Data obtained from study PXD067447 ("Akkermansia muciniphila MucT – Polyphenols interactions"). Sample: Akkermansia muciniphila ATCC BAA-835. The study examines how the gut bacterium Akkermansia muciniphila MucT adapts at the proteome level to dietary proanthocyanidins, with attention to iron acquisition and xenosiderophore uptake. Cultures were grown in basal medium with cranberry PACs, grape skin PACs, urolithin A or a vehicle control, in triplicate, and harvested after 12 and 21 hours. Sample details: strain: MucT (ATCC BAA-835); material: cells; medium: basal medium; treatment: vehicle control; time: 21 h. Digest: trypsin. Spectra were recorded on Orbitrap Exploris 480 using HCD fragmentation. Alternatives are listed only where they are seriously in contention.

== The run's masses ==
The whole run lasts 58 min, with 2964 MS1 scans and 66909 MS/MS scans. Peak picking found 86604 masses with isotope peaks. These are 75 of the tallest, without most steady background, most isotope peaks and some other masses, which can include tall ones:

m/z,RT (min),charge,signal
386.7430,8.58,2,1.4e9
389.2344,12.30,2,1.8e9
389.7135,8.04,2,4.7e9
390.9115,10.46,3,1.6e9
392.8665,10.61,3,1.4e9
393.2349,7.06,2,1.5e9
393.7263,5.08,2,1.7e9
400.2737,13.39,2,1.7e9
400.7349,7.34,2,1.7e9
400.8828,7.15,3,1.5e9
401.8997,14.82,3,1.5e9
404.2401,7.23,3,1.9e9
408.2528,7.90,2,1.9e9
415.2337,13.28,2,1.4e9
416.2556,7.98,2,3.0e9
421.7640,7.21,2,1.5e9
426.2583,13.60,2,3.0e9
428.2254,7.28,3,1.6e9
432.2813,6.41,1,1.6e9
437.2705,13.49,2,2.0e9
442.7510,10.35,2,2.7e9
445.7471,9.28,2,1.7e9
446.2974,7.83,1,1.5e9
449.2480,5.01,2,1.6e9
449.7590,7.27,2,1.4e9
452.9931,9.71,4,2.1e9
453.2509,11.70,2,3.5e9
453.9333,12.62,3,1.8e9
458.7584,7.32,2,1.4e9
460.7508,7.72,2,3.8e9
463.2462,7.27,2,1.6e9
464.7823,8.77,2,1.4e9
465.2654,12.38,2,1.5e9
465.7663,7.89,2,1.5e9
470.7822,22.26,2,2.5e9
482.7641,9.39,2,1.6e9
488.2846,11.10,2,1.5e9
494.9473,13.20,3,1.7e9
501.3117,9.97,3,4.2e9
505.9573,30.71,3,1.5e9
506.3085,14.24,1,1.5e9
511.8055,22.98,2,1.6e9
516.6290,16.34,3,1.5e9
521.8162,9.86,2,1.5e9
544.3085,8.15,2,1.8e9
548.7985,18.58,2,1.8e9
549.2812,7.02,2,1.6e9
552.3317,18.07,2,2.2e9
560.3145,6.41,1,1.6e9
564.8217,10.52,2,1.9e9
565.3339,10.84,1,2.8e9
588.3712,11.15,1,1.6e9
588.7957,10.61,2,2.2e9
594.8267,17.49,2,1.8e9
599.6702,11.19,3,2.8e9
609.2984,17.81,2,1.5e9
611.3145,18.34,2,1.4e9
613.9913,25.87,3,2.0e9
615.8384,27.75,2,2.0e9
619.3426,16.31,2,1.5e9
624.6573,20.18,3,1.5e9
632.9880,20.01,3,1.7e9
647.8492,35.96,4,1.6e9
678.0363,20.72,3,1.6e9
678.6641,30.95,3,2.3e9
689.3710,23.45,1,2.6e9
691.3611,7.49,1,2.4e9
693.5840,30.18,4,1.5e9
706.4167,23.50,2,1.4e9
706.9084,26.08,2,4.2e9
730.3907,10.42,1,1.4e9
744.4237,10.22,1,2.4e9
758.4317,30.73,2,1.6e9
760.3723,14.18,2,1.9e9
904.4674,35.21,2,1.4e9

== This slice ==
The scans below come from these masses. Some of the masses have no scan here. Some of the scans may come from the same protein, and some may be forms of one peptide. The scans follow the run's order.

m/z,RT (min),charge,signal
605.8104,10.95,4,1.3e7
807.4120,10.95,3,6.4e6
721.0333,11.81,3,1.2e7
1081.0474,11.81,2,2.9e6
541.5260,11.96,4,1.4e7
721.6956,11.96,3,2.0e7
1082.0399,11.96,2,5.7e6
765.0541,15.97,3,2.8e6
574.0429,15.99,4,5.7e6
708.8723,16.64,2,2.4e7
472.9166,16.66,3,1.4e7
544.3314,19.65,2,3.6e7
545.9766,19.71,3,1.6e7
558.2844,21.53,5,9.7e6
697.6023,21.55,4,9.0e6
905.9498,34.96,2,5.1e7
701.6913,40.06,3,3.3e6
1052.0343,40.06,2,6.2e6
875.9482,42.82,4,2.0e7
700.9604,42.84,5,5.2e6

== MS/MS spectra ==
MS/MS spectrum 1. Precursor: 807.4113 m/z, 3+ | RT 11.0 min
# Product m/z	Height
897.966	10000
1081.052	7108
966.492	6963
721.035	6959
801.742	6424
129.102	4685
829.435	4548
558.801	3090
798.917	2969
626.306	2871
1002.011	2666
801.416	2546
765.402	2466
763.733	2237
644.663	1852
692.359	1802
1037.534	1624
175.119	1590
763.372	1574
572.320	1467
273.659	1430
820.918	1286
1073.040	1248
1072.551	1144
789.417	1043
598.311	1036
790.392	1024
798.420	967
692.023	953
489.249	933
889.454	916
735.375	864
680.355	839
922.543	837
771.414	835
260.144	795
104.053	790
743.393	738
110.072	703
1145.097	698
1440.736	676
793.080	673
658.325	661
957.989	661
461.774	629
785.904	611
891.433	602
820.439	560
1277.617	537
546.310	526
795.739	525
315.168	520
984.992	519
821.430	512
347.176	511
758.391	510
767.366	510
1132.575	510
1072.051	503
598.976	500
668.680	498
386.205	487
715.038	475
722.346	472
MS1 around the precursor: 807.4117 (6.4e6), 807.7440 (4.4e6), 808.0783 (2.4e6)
Leading candidate: MKSAAHHQGLSEQQVLENRTR (confident, 99%)
Source protein: P-type Ca(2+) transporter (Amuc_0218, B2UMB2)
Fragment assignments: immonium M (104.05) | immonium H (110.07) | y(1) (175.12) | b(2) (260.14) | y(4) 2+ (273.66) | b(3) (347.18) | y(6)-NH3 2+ (386.21) | b(5) (489.25) | y(4) (546.31) | y(9) 2+ (572.32) | a(6) (598.31) | b(6) (626.31) | y(5)-NH3 (658.33) | y(11) 2+ (680.36) | y(18) 3+ (692.02) | y(18) 3+ iso1 (692.36) | y(19) 3+ (721.04) | a(7) (735.38) | b(7) (763.37) | y(20) 3+ (763.73) | y(13) 2+ (765.40) | b(14) 2+ (767.37) | y(6)-NH3 (771.41) | precursor-H2O 3+ (801.42) | precursor-NH3 3+ (801.74) | y(14)-H2O 2+ (820.44) | y(14)-NH3 2+ (820.92) | y(14) 2+ (829.44) | y(15)-NH3 2+ (889.45) | b(8) (891.43) | y(15) 2+ (897.97) | y(16)-NH3 2+ (957.99) | y(16) 2+ (966.49) | y(17) 2+ (1002.01) | y(18) 2+ (1037.53) | y(19)-H2O 2+ (1072.05) | y(19)-NH3 2+ (1072.55) | b(19) 2+ (1073.04) | y(19) 2+ (1081.05) | y(20) 2+ (1145.10) | b(12) (1277.62)

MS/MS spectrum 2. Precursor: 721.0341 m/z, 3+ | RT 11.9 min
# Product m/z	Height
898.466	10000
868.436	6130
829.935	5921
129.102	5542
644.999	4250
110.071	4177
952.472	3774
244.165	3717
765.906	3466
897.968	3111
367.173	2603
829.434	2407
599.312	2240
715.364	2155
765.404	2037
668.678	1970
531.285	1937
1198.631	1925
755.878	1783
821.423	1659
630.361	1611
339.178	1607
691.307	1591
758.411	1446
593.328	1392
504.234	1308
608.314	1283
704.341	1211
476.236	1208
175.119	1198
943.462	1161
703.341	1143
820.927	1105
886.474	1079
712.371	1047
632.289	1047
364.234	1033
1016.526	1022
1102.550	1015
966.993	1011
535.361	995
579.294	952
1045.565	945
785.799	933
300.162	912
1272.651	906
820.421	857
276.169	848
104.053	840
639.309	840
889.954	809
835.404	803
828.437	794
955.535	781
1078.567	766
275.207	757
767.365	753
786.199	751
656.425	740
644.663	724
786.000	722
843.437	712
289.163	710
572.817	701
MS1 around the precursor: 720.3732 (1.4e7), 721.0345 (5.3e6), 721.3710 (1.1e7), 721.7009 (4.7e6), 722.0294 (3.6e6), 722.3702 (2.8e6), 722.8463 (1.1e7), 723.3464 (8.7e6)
Compared with scan 1, this peptide measures about 259.13 Da lighter. The peaks in common include scan 1's y(1), y(13) 2+, y(14) 2+ and y(15) 2+. Moved by the same mass, divided by the ion's charge: that scan's b(6) to 367.17 (b(4) here), b(7) to 504.23 (b(5) here), b(8) to 632.29 (b(6) here), b(19) 2+ to 943.46 (b(17) 2+ here).
Leading candidate: SAAHHQGLSEQQVLENRTR (probable, 90%)
Source protein: P-type Ca(2+) transporter (Amuc_0218, B2UMB2)
Fragment assignments: immonium H (110.07) | y(1) (175.12) | y(2) (276.17) | a(4) (339.18) | b(4) (367.17) | a(5) (476.24) | b(5) (504.23) | b(6) (632.29) | y(16) 3+ (644.66) | precursor-NH3 3+ (715.36) | y(13) 2+ (765.40) | y(13) 2+ iso1 (765.91) | y(14)-H2O 2+ (820.42) | y(14)-NH3 2+ (820.93) | y(14)-NH3 2+ iso1 (821.42) | y(14) 2+ (829.43) | y(15) 2+ (897.97) | b(17) 2+ (943.46) | y(10) (1272.65)

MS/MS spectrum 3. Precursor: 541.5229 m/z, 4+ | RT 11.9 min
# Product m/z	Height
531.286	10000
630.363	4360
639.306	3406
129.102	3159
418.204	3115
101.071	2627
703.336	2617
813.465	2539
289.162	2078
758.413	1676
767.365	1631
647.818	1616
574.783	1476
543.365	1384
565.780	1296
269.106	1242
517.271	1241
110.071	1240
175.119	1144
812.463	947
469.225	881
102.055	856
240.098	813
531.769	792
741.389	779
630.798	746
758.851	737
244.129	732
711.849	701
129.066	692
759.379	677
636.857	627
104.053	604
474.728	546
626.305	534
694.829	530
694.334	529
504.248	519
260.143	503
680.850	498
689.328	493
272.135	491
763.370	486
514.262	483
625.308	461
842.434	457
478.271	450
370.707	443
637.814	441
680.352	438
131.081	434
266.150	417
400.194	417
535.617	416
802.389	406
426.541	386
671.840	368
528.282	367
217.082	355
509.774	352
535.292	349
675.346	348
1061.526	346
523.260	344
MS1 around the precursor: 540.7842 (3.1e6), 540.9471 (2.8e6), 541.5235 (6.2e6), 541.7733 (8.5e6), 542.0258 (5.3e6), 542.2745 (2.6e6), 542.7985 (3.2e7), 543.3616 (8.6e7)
Relative to scan 1, this peptide measures about 257.15 Da lighter. The peaks in common include scan 1's b(2), b(6), b(7), b(14) 2+ and y(1). Shifted by that mass: scan 1's y(4) to 289.16 (y(2) here).
Leading candidate: MKSAAHHQGLSEQQVLENR (confident, 98%)
Source protein: P-type Ca(2+) transporter (Amuc_0218, B2UMB2)
Fragment assignments: immonium Q (101.07) | immonium E (102.06) | immonium M (104.05) | immonium H (110.07) | y(1) (175.12) | int(SE) (217.08) | b(2) (260.14) | y(4) 2+ (266.15) | y(2)-NH3 (272.14) | y(2) (289.16) | y(6)-H2O 2+ (370.71) | b(4)-H2O (400.19) | b(12) 3+ (426.54) | b(13) 3+ (469.23) | b(9) 2+ (474.73) | y(4)-NH3 (514.26) | y(4) (531.29) | b(11)-H2O 2+ (565.78) | b(11) 2+ (574.78) | b(6) (626.31) | y(5) (630.36) | b(12)-NH3 2+ (630.80) | b(12) 2+ (639.31) | b(13)-H2O 2+ (694.33) | b(13)-NH3 2+ (694.83) | b(13) 2+ (703.34) | y(6)-NH3 (741.39) | y(6) (758.41) | b(14)-NH3 2+ (758.85) | b(7) (763.37) | b(14) 2+ (767.37) | b(10) (1061.53)

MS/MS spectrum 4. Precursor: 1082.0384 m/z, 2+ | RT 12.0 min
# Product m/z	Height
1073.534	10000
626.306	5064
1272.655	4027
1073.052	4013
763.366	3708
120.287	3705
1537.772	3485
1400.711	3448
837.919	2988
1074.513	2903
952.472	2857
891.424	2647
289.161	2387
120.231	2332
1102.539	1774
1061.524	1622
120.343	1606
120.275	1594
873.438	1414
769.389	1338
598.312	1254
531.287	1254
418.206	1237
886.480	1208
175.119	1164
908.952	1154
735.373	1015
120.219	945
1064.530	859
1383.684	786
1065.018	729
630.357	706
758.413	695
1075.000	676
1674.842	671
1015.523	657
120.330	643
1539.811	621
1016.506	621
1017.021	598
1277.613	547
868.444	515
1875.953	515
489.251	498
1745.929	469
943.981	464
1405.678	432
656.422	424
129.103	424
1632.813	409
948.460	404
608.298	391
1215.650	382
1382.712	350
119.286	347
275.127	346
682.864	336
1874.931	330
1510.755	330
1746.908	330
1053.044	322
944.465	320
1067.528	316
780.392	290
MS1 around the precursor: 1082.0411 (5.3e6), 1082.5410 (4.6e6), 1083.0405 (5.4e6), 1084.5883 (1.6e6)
Same neutral mass as scan 3, in a different charge state and at about the same time. Recurring here: that scan's b(6), b(7), b(10), y(1), y(2), y(4), y(5) and y(6).
Leading candidate: MKSAAHHQGLSEQQVLENR (confident, 99%)
Source protein: P-type Ca(2+) transporter (Amuc_0218, B2UMB2)
Fragment assignments: y(1) (175.12) | int(HH) (275.13) | y(2) (289.16) | b(4) (418.21) | b(5) (489.25) | y(4) (531.29) | a(6) (598.31) | b(6)-H2O (608.30) | b(6) (626.31) | y(5) (630.36) | a(7) (735.37) | y(6) (758.41) | b(7) (763.37) | y(13) 2+ (769.39) | y(14) 2+ (837.92) | b(16) 2+ (873.44) | y(7) (886.48) | b(8) (891.42) | y(16) 2+ (908.95) | b(9) (948.46) | y(17) 2+ (952.47) | y(8) (1015.52) | y(18) 2+ (1016.51) | b(10) (1061.52) | precursor-H2O 2+ (1073.05) | precursor-NH3 2+ (1073.53) | y(9) (1102.54) | y(10) (1215.65) | y(11) (1272.66) | b(12) (1277.61) | y(12)-H2O (1382.71) | y(12)-NH3 (1383.68) | y(12) (1400.71) | b(13) (1405.68) | y(13) (1537.77) | b(15) (1632.81) | y(14) (1674.84) | b(17) (1874.93)

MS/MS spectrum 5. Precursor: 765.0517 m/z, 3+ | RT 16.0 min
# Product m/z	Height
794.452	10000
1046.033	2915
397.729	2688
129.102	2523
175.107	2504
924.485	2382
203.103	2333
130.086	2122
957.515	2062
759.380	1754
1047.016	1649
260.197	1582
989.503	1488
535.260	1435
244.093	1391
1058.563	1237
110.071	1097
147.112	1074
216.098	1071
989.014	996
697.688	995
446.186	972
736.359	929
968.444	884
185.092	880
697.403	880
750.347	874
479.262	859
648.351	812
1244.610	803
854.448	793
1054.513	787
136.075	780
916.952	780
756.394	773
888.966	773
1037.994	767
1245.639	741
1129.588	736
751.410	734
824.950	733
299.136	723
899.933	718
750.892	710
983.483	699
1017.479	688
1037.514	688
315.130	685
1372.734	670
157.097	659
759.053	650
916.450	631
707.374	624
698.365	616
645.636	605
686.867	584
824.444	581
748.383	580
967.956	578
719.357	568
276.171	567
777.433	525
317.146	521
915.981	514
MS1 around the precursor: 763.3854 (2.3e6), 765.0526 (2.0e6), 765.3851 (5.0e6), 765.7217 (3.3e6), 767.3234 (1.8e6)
Leading candidate: TTNEAEFKKDATYPSNHVLK (confident, 99%)
Source protein: P-type Ca(2+) transporter (Amuc_0218, B2UMB2)
Fragment assignments: immonium H (110.07) | y(1)-H2O (129.10) | y(1)-NH3 (130.09) | immonium Y (136.08) | y(1) (147.11) | a(2) (175.11) | b(2)-H2O (185.09) | b(2) (203.10) | int(TN) (216.10) | int(NE) (244.09) | y(2) (260.20) | int(FK) (276.17) | b(3)-H2O (299.14) | int(NEA) (315.13) | b(3) (317.15) | y(7) 2+ (397.73) | b(4) (446.19) | y(8) 2+ (479.26) | int(PSNHV) (535.26) | int(PSNHVL) (648.35) | y(12) 2+ (686.87) | y(6) (697.40) | y(18) 3+ (697.69) | b(13) 2+ (750.35) | precursor-H2O 3+ (759.05) | precursor-NH3 3+ (759.38) | y(7)-NH3 (777.43) | y(7) (794.45) | y(14) 2+ (824.44) | y(14) 2+ iso1 (824.95) | y(15) 2+ (888.97) | y(16)-NH3 2+ (915.98) | y(16) 2+ (924.49) | y(8) (957.52) | b(17) 2+ (967.96) | y(17) 2+ (989.01) | b(18) 2+ (1017.48) | y(18)-NH3 2+ (1037.51) | y(18) 2+ (1046.03) | y(9) (1058.56) | y(10) (1129.59) | y(11) (1244.61) | y(12) (1372.73)

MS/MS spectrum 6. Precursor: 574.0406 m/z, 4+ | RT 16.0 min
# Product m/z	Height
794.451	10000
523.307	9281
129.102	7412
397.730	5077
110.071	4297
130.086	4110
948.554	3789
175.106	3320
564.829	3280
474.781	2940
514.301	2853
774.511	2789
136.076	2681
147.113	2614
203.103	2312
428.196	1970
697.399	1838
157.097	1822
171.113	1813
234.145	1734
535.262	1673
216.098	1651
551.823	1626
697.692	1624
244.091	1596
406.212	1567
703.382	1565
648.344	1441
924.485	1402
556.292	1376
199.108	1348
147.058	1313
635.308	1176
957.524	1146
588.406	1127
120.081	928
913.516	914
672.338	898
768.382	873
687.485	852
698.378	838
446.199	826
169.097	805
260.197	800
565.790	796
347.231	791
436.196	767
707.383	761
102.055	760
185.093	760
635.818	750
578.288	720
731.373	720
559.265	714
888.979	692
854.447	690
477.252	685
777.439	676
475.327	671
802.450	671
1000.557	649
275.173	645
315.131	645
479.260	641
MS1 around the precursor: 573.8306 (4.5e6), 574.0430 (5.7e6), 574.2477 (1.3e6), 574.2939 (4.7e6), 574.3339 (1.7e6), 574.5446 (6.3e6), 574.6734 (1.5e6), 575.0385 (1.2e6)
The same neutral mass as scan 5, at another charge and at about the same time. Recurring here: that scan's y(2), y(6), y(7), y(7) 2+, y(8), y(8) 2+, y(16) 2+ and y(18) 3+.
Leading candidate: TTNEAEFKKDATYPSNHVLK (probable, 90%)
Source protein: P-type Ca(2+) transporter (Amuc_0218, B2UMB2)
Fragment assignments: immonium E (102.06) | immonium H (110.07) | immonium F (120.08) | y(1)-H2O (129.10) | y(1)-NH3 (130.09) | immonium Y (136.08) | y(1) (147.11) | a(2) (175.11) | b(2)-H2O (185.09) | b(2) (203.10) | y(2) (260.20) | int(NEA) (315.13) | y(7) 2+ (397.73) | int(PSNH) (436.20) | y(8) 2+ (479.26) | int(PSNHV) (535.26) | y(10)-H2O 2+ (556.29) | int(PSNHVL) (648.34) | y(6) (697.40) | y(18) 3+ (697.69) | y(19) 3+ (731.37) | y(7) (794.45) | y(16) 2+ (924.49) | y(8) (957.52)

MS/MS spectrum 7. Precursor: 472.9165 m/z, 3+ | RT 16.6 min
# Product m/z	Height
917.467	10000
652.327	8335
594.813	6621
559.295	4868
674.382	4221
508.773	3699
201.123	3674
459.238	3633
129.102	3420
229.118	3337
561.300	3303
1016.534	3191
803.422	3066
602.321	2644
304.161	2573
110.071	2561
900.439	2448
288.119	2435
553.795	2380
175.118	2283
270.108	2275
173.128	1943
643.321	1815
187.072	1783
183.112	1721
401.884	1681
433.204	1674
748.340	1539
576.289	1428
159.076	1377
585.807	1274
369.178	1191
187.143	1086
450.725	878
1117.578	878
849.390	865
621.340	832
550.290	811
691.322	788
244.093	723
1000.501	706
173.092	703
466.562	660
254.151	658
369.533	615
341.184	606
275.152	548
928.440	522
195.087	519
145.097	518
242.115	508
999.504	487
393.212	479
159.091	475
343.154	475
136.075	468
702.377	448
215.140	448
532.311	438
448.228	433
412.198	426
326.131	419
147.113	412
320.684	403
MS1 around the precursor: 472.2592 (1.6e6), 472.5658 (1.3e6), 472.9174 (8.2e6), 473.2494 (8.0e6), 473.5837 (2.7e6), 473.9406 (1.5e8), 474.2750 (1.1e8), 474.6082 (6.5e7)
Leading candidate: IDATVNELKEER (confident, 99%)
Source protein: Malate dehydrogenase (mdh, B2UKY5)
Fragment assignments: int(AT-CO) (145.10) | int(DA-CO) (159.08) | int(AT) (173.09) | y(1) (175.12) | int(DA) (187.07) | a(2) (201.12) | b(2) (229.12) | int(NE) (244.09) | int(DAT-H2O) (270.11) | int(DAT) (288.12) | y(2) (304.16) | y(6)-H2O 2+ (393.21) | y(3) (433.20) | y(7)-NH3 2+ (450.73) | y(7) 2+ (459.24) | y(8) 2+ (508.77) | y(9)-H2O 2+ (550.29) | y(9) 2+ (559.30) | y(4) (561.30) | y(10)-H2O 2+ (585.81) | y(10) 2+ (594.81) | y(11)-H2O 2+ (643.32) | y(11) 2+ (652.33) | y(5) (674.38) | y(6) (803.42) | y(7)-NH3 (900.44) | y(7) (917.47) | y(8)-NH3 (999.50) | y(8) (1016.53) | y(9) (1117.58)

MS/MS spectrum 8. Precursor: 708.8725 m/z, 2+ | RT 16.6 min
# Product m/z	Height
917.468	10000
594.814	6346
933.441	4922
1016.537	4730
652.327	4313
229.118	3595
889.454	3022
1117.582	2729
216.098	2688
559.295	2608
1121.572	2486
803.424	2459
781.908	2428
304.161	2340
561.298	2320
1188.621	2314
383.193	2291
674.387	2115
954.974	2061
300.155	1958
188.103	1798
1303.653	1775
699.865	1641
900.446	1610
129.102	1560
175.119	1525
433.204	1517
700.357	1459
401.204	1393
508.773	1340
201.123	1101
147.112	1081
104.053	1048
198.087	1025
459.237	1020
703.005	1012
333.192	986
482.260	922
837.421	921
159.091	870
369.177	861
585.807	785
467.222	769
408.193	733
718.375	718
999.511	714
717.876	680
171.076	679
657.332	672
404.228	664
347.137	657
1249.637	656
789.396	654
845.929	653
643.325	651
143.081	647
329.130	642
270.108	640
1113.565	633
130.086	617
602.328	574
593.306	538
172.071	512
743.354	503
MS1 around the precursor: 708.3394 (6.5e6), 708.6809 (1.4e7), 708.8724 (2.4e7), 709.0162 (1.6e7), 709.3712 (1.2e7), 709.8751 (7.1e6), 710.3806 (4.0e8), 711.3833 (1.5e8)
The same neutral mass as scan 7, at another charge and at about the same time. Shared peaks include scan 7's y(7), y(7) 2+, y(8), y(8) 2+, y(9), y(9) 2+, y(10) 2+ and y(11) 2+.
Leading candidate: IDATVNELKEER (confident, 99%)
Source protein: Malate dehydrogenase (mdh, B2UKY5)
Fragment assignments: y(1) (175.12) | a(2) (201.12) | b(2) (229.12) | b(3) (300.16) | y(2) (304.16) | b(4)-H2O (383.19) | b(4) (401.20) | y(3) (433.20) | y(7) 2+ (459.24) | b(5)-H2O (482.26) | y(8) 2+ (508.77) | y(9) 2+ (559.30) | y(4) (561.30) | y(10)-H2O 2+ (585.81) | y(10) 2+ (594.81) | y(11)-H2O 2+ (643.33) | y(11) 2+ (652.33) | y(5) (674.39) | precursor-H2O 2+ (699.87) | precursor-NH3 2+ (700.36) | b(7) (743.35) | y(6) (803.42) | y(7)-NH3 (900.45) | y(7) (917.47) | y(8)-NH3 (999.51) | y(8) (1016.54) | y(9) (1117.58) | y(10) (1188.62) | y(11) (1303.65)
Likely also present: NTMSQGAGKQPSDRYVAWK, 3+, precursor 708.68. Ions: y(1) (147.11) | b(2) (216.10) | y(2) (333.19) | b(3) (347.14) | y(3) (404.23) | y(9) (1121.57) | y(10) (1249.64)

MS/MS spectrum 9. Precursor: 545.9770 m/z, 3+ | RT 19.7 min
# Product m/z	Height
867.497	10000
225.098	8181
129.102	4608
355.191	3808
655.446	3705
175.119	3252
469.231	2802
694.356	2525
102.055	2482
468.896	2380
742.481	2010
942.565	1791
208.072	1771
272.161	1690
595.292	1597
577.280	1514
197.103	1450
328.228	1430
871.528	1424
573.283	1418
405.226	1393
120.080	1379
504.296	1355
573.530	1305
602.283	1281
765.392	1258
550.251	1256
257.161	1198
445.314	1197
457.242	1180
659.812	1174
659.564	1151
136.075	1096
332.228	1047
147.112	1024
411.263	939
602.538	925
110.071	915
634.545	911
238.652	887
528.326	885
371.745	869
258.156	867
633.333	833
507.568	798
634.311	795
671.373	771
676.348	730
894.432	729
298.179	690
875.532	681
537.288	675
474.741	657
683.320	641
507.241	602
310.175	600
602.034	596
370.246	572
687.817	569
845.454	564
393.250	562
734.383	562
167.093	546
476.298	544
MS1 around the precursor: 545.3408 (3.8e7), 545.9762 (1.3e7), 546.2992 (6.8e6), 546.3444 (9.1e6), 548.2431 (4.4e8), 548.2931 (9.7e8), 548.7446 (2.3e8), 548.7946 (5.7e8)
Leading candidate: KYMATVAESPLLGKK (confident, 99%)
Source protein: P-type Ca(2+) transporter (Amuc_0218, B2UMB2)
Fragment assignments: immonium E (102.06) | y(1)-H2O (129.10) | immonium Y (136.08) | y(1) (147.11) | int(ATV) (272.16) | y(6) 2+ (328.23) | y(3) (332.23) | y(7) 2+ (371.75) | int(SPLL) (411.26) | y(4) (445.31) | b(5)-H2O (577.28) | b(5) (595.29) | y(6) (655.45) | b(6)-H2O (676.35) | b(6) (694.36) | y(7) (742.48) | b(7) (765.39) | y(8) (871.53) | b(8) (894.43) | y(9) (942.57)

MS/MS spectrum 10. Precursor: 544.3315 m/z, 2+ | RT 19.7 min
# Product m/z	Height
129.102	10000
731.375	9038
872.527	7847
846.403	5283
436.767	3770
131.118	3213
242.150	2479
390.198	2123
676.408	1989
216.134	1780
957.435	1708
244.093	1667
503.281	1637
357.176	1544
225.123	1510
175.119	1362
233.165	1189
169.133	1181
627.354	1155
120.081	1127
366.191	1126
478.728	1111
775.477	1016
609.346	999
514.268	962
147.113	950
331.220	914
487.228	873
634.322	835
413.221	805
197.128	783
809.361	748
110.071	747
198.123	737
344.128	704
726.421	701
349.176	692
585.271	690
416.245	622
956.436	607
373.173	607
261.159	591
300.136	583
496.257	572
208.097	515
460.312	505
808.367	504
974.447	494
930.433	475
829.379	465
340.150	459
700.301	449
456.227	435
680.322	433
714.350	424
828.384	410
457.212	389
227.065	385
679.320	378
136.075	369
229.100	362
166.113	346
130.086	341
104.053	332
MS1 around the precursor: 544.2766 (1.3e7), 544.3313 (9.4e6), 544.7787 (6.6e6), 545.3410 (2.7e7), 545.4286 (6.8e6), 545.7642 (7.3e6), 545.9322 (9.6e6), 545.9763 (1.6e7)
Leading candidate: SKPVCITLVK (confident, 99%)
Source protein: Uncharacterized protein (Amuc_1385, B2UKT6)
Fragment assignments: y(1)-H2O (129.10) | y(1)-NH3 (130.09) | y(1) (147.11) | b(2)-H2O (198.12) | b(2) (216.13) | int(PVC) (300.14) | int(PVCI) (413.22) | y(8) 2+ (436.77) | y(4) (460.31) | int(PVCIT) (514.27) | int(PVCITL) (627.35) | y(6) (676.41) | y(7) (775.48) | y(8) (872.53)

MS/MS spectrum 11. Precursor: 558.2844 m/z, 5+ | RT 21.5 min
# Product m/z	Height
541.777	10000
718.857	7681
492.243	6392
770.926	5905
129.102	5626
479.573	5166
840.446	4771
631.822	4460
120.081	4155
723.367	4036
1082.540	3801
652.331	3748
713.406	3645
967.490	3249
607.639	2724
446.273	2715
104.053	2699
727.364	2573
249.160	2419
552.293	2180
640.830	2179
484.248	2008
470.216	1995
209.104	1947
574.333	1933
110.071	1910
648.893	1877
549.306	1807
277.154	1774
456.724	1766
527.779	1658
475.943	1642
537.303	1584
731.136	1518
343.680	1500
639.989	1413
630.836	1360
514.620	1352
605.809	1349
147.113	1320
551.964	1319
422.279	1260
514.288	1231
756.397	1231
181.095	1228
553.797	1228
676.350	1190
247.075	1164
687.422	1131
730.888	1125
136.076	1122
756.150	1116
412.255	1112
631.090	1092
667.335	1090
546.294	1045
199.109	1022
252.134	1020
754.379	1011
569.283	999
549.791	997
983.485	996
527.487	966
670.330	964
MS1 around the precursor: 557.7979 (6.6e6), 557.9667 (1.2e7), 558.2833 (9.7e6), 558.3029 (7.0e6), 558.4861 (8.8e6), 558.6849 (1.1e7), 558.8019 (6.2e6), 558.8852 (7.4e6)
Leading candidate: STKDIETHAVPTAPEKDPFADDFKK (confident, 99%)
Source protein: Uncharacterized protein (Amuc_1385, B2UKT6)
Fragment assignments: immonium H (110.07) | immonium F (120.08) | y(1)-H2O (129.10) | y(1) (147.11) | int(PT) (199.11) | int(HA) (209.10) | y(3) (422.28) | b(8) 2+ (456.72) | y(12) 3+ (479.57) | y(8) 2+ (484.25) | b(9) 2+ (492.24) | y(4) (537.30) | b(10) 2+ (541.78) | y(15) 3+ (569.28) | y(10) 2+ (605.81) | b(17) 3+ (607.64) | b(12)-H2O 2+ (631.82) | b(18) 3+ (639.99) | b(12) 2+ (640.83) | y(5) (652.33) | b(13)-H2O 2+ (667.34) | y(11) 2+ (670.33) | b(13) 2+ (676.35) | y(12) 2+ (718.86) | y(6) (723.37) | y(13) 2+ (754.38) | y(8) (967.49) | b(9) (983.49) | b(10) (1082.54)

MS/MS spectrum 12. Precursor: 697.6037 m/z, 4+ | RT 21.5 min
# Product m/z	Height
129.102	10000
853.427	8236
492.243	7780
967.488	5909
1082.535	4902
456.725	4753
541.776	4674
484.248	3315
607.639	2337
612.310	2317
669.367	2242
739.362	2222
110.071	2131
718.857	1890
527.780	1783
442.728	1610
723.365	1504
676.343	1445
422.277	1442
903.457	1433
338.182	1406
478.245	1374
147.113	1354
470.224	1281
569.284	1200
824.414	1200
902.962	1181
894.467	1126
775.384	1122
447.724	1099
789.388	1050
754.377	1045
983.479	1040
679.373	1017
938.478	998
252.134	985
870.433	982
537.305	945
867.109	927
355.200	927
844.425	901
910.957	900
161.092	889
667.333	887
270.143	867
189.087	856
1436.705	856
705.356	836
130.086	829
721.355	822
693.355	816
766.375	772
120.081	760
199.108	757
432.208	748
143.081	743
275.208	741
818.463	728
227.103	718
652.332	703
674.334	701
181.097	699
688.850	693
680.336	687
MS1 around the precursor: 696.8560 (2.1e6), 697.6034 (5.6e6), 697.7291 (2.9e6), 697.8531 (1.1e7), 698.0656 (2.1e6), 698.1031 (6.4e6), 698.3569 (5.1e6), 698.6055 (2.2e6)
Same neutral mass as scan 11, in a different charge state and at about the same time. Shared peaks include that scan's y(4), y(5), y(6), y(8), y(8) 2+, y(12) 2+, y(13) 2+ and y(15) 3+.
Leading candidate: STKDIETHAVPTAPEKDPFADDFKK (confident, 99%)
Source protein: Uncharacterized protein (Amuc_1385, B2UKT6)
Fragment assignments: immonium H (110.07) | immonium F (120.08) | y(1)-H2O (129.10) | y(1)-NH3 (130.09) | y(1) (147.11) | a(2) (161.09) | int(PT-H2O) (181.10) | b(2) (189.09) | int(PT) (199.11) | int(PE) (227.10) | int(PTA-H2O) (252.13) | int(PTA) (270.14) | y(2) (275.21) | int(PEK) (355.20) | y(3) (422.28) | b(4) (432.21) | b(8)-H2O 2+ (447.72) | b(8) 2+ (456.73) | int(PEKD) (470.22) | y(8) 2+ (484.25) | b(9) 2+ (492.24) | y(4) (537.31) | b(10) 2+ (541.78) | y(15) 3+ (569.28) | b(17) 3+ (607.64) | y(5) (652.33) | b(13)-H2O 2+ (667.33) | b(6) (674.33) | b(13) 2+ (676.34) | y(19) 3+ (705.36) | y(12) 2+ (718.86) | y(6) (723.37) | y(13) 2+ (754.38) | b(7) (775.38) | b(15) 2+ (789.39) | y(22) 3+ (824.41) | b(16)-H2O 2+ (844.43) | y(23) 3+ (867.11) | y(7) (870.43) | y(16) 2+ (902.96) | y(16) 2+ iso1 (903.46) | b(17) 2+ (910.96) | y(17) 2+ (938.48) | y(8) (967.49) | b(9) (983.48) | b(10) (1082.54) | y(12) (1436.71)

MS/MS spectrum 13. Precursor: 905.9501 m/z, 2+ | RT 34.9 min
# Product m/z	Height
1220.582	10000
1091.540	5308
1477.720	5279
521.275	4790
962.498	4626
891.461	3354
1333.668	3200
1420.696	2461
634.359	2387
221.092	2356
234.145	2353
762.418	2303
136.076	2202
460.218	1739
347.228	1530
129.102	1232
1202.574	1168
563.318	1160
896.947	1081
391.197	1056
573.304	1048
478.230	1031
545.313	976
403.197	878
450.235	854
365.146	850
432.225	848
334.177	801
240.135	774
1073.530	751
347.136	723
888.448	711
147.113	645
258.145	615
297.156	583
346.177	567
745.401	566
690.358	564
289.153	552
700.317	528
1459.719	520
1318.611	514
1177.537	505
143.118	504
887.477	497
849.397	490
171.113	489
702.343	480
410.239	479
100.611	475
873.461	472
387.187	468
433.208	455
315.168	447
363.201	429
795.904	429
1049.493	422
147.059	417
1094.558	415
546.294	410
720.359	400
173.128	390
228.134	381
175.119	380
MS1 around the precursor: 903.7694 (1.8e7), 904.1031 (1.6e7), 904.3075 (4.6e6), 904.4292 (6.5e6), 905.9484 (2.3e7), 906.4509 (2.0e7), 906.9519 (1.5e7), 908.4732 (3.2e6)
Leading candidate: none found

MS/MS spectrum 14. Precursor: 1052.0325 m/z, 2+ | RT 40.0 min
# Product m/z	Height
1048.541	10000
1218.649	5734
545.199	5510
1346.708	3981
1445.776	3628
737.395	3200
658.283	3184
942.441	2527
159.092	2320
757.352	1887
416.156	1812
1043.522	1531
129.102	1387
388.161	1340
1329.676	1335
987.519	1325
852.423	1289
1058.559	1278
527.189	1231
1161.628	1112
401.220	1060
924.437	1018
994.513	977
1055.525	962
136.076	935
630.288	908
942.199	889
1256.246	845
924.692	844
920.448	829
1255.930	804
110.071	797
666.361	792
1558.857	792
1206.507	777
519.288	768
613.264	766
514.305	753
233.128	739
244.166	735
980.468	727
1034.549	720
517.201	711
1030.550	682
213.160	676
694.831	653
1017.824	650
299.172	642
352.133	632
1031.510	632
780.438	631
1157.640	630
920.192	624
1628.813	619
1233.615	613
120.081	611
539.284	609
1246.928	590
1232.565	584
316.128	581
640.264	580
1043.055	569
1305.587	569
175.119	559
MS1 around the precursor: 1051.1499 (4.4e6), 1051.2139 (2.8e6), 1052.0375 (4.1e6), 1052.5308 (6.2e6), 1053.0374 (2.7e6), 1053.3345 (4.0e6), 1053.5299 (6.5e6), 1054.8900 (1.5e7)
Leading candidate: DGGWEIVQGLPVDAFSREK (confident, 99%)
Source protein: Malate dehydrogenase (mdh, B2UKY5)
Fragment assignments: immonium F (120.08) | y(1)-H2O (129.10) | immonium W (159.09) | int(IV) (213.16) | int(QGL) (299.17) | int(WE) (316.13) | a(4) (388.16) | b(4) (416.16) | a(5) (517.20) | y(4) (519.29) | b(5)-H2O (527.19) | b(5) (545.20) | a(6) (630.29) | b(6) (658.28) | y(5) (666.36) | y(6) (737.40) | b(7) (757.35) | y(7) (852.42) | b(9) (942.44) | y(18) 2+ (994.51) | y(9)-NH3 (1031.51) | precursor-NH3 2+ (1043.52) | y(9) (1048.54) | b(10) (1055.53) | y(10) (1161.63) | y(11) (1218.65) | b(12)-H2O (1233.62) | y(12)-NH3 (1329.68) | y(12) (1346.71) | y(13) (1445.78) | y(14) (1558.86)

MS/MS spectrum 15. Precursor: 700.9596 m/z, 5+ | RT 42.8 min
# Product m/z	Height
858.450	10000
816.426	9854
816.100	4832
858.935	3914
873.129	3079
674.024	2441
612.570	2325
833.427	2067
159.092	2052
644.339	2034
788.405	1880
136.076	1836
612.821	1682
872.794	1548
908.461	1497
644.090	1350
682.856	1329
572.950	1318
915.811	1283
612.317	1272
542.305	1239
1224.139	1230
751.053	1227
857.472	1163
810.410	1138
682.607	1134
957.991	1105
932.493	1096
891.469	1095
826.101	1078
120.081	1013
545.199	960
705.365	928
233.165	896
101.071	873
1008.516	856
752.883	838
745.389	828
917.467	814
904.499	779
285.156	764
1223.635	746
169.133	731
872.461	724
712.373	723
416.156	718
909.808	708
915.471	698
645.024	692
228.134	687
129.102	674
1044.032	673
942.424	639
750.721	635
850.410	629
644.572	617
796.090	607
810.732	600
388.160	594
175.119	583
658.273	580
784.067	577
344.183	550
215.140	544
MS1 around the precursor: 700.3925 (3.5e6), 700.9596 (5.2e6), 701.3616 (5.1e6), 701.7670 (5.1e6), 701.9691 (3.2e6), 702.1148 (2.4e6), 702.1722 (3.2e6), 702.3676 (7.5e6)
Relative to scan 14, the neutral mass is about 1397.71 Da heavier. Recurring here: that scan's b(4), b(5), b(6) and b(9).
Leading candidate: DGGWEIVQGLPVDAFSREKIDATVNELKEER (probable, 90%)
Source protein: Malate dehydrogenase (mdh, B2UKY5)
Fragment assignments: immonium Q (101.07) | immonium F (120.08) | immonium W (159.09) | y(1) (175.12) | a(4) (388.16) | b(4) (416.16) | b(5) (545.20) | b(6) (658.27) | y(18) 3+ (712.37) | y(19) 3+ (750.72) | y(19) 3+ iso1 (751.05) | y(21) 3+ (816.10) | y(23) 3+ (872.79) | y(23) 3+ iso1 (873.13) | y(7) (917.47) | b(9) (942.42) | y(21) 2+ (1223.64) | y(21) 2+ iso1 (1224.14)
Likely also present: RVGGATYQVPLEVDPARSESLAMRWIVNYAR, 5+, precursor 701.77. Ions: b(6) (542.31) | b(7) (705.37) | b(8) (833.43) | b(9) (932.49)

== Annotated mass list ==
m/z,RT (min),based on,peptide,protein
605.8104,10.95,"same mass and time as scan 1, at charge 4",MKSAAHHQGLSEQQVLENRTR,P-type Ca(2+) transporter (B2UMB2)
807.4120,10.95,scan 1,MKSAAHHQGLSEQQVLENRTR,P-type Ca(2+) transporter (B2UMB2)
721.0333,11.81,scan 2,SAAHHQGLSEQQVLENRTR,P-type Ca(2+) transporter (B2UMB2)
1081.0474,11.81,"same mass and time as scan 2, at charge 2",SAAHHQGLSEQQVLENRTR,P-type Ca(2+) transporter (B2UMB2)
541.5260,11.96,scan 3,MKSAAHHQGLSEQQVLENR,P-type Ca(2+) transporter (B2UMB2)
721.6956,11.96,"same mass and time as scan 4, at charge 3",MKSAAHHQGLSEQQVLENR,P-type Ca(2+) transporter (B2UMB2)
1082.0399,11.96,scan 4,MKSAAHHQGLSEQQVLENR,P-type Ca(2+) transporter (B2UMB2)
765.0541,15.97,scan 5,TTNEAEFKKDATYPSNHVLK,P-type Ca(2+) transporter (B2UMB2)
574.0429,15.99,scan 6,TTNEAEFKKDATYPSNHVLK,P-type Ca(2+) transporter (B2UMB2)
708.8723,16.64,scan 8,IDATVNELKEER,mdh
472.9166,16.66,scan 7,IDATVNELKEER,mdh
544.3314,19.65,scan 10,SKPVCITLVK,Uncharacterized protein (B2UKT6)
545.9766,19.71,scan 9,KYMATVAESPLLGKK,P-type Ca(2+) transporter (B2UMB2)
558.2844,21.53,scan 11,STKDIETHAVPTAPEKDPFADDFKK,Uncharacterized protein (B2UKT6)
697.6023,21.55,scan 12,STKDIETHAVPTAPEKDPFADDFKK,Uncharacterized protein (B2UKT6)
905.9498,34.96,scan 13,unknown,-
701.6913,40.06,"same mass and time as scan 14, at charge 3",DGGWEIVQGLPVDAFSREK,mdh
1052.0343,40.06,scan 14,DGGWEIVQGLPVDAFSREK,mdh
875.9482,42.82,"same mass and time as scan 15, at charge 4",DGGWEIVQGLPVDAFSREKIDATVNELKEER,mdh
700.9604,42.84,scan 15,DGGWEIVQGLPVDAFSREKIDATVNELKEER,mdh

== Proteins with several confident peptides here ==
- Scans 1, 2, 3, 4, 5, 6 and 9: 5 peptides of P-type Ca(2+) transporter (Amuc_0218, B2UMB2). These scans cover residues 1-21, 174-193 and 434-448 of its 918 residues.
- Scans 7, 8, 14 and 15: 3 peptides of Malate dehydrogenase (mdh, B2UKY5). These scans cover residues 290-320 of its 329 residues.
- Scans 10, 11 and 12: 2 peptides of Uncharacterized protein (Amuc_1385, B2UKT6). These scans cover residues 134-168 of its 171 residues.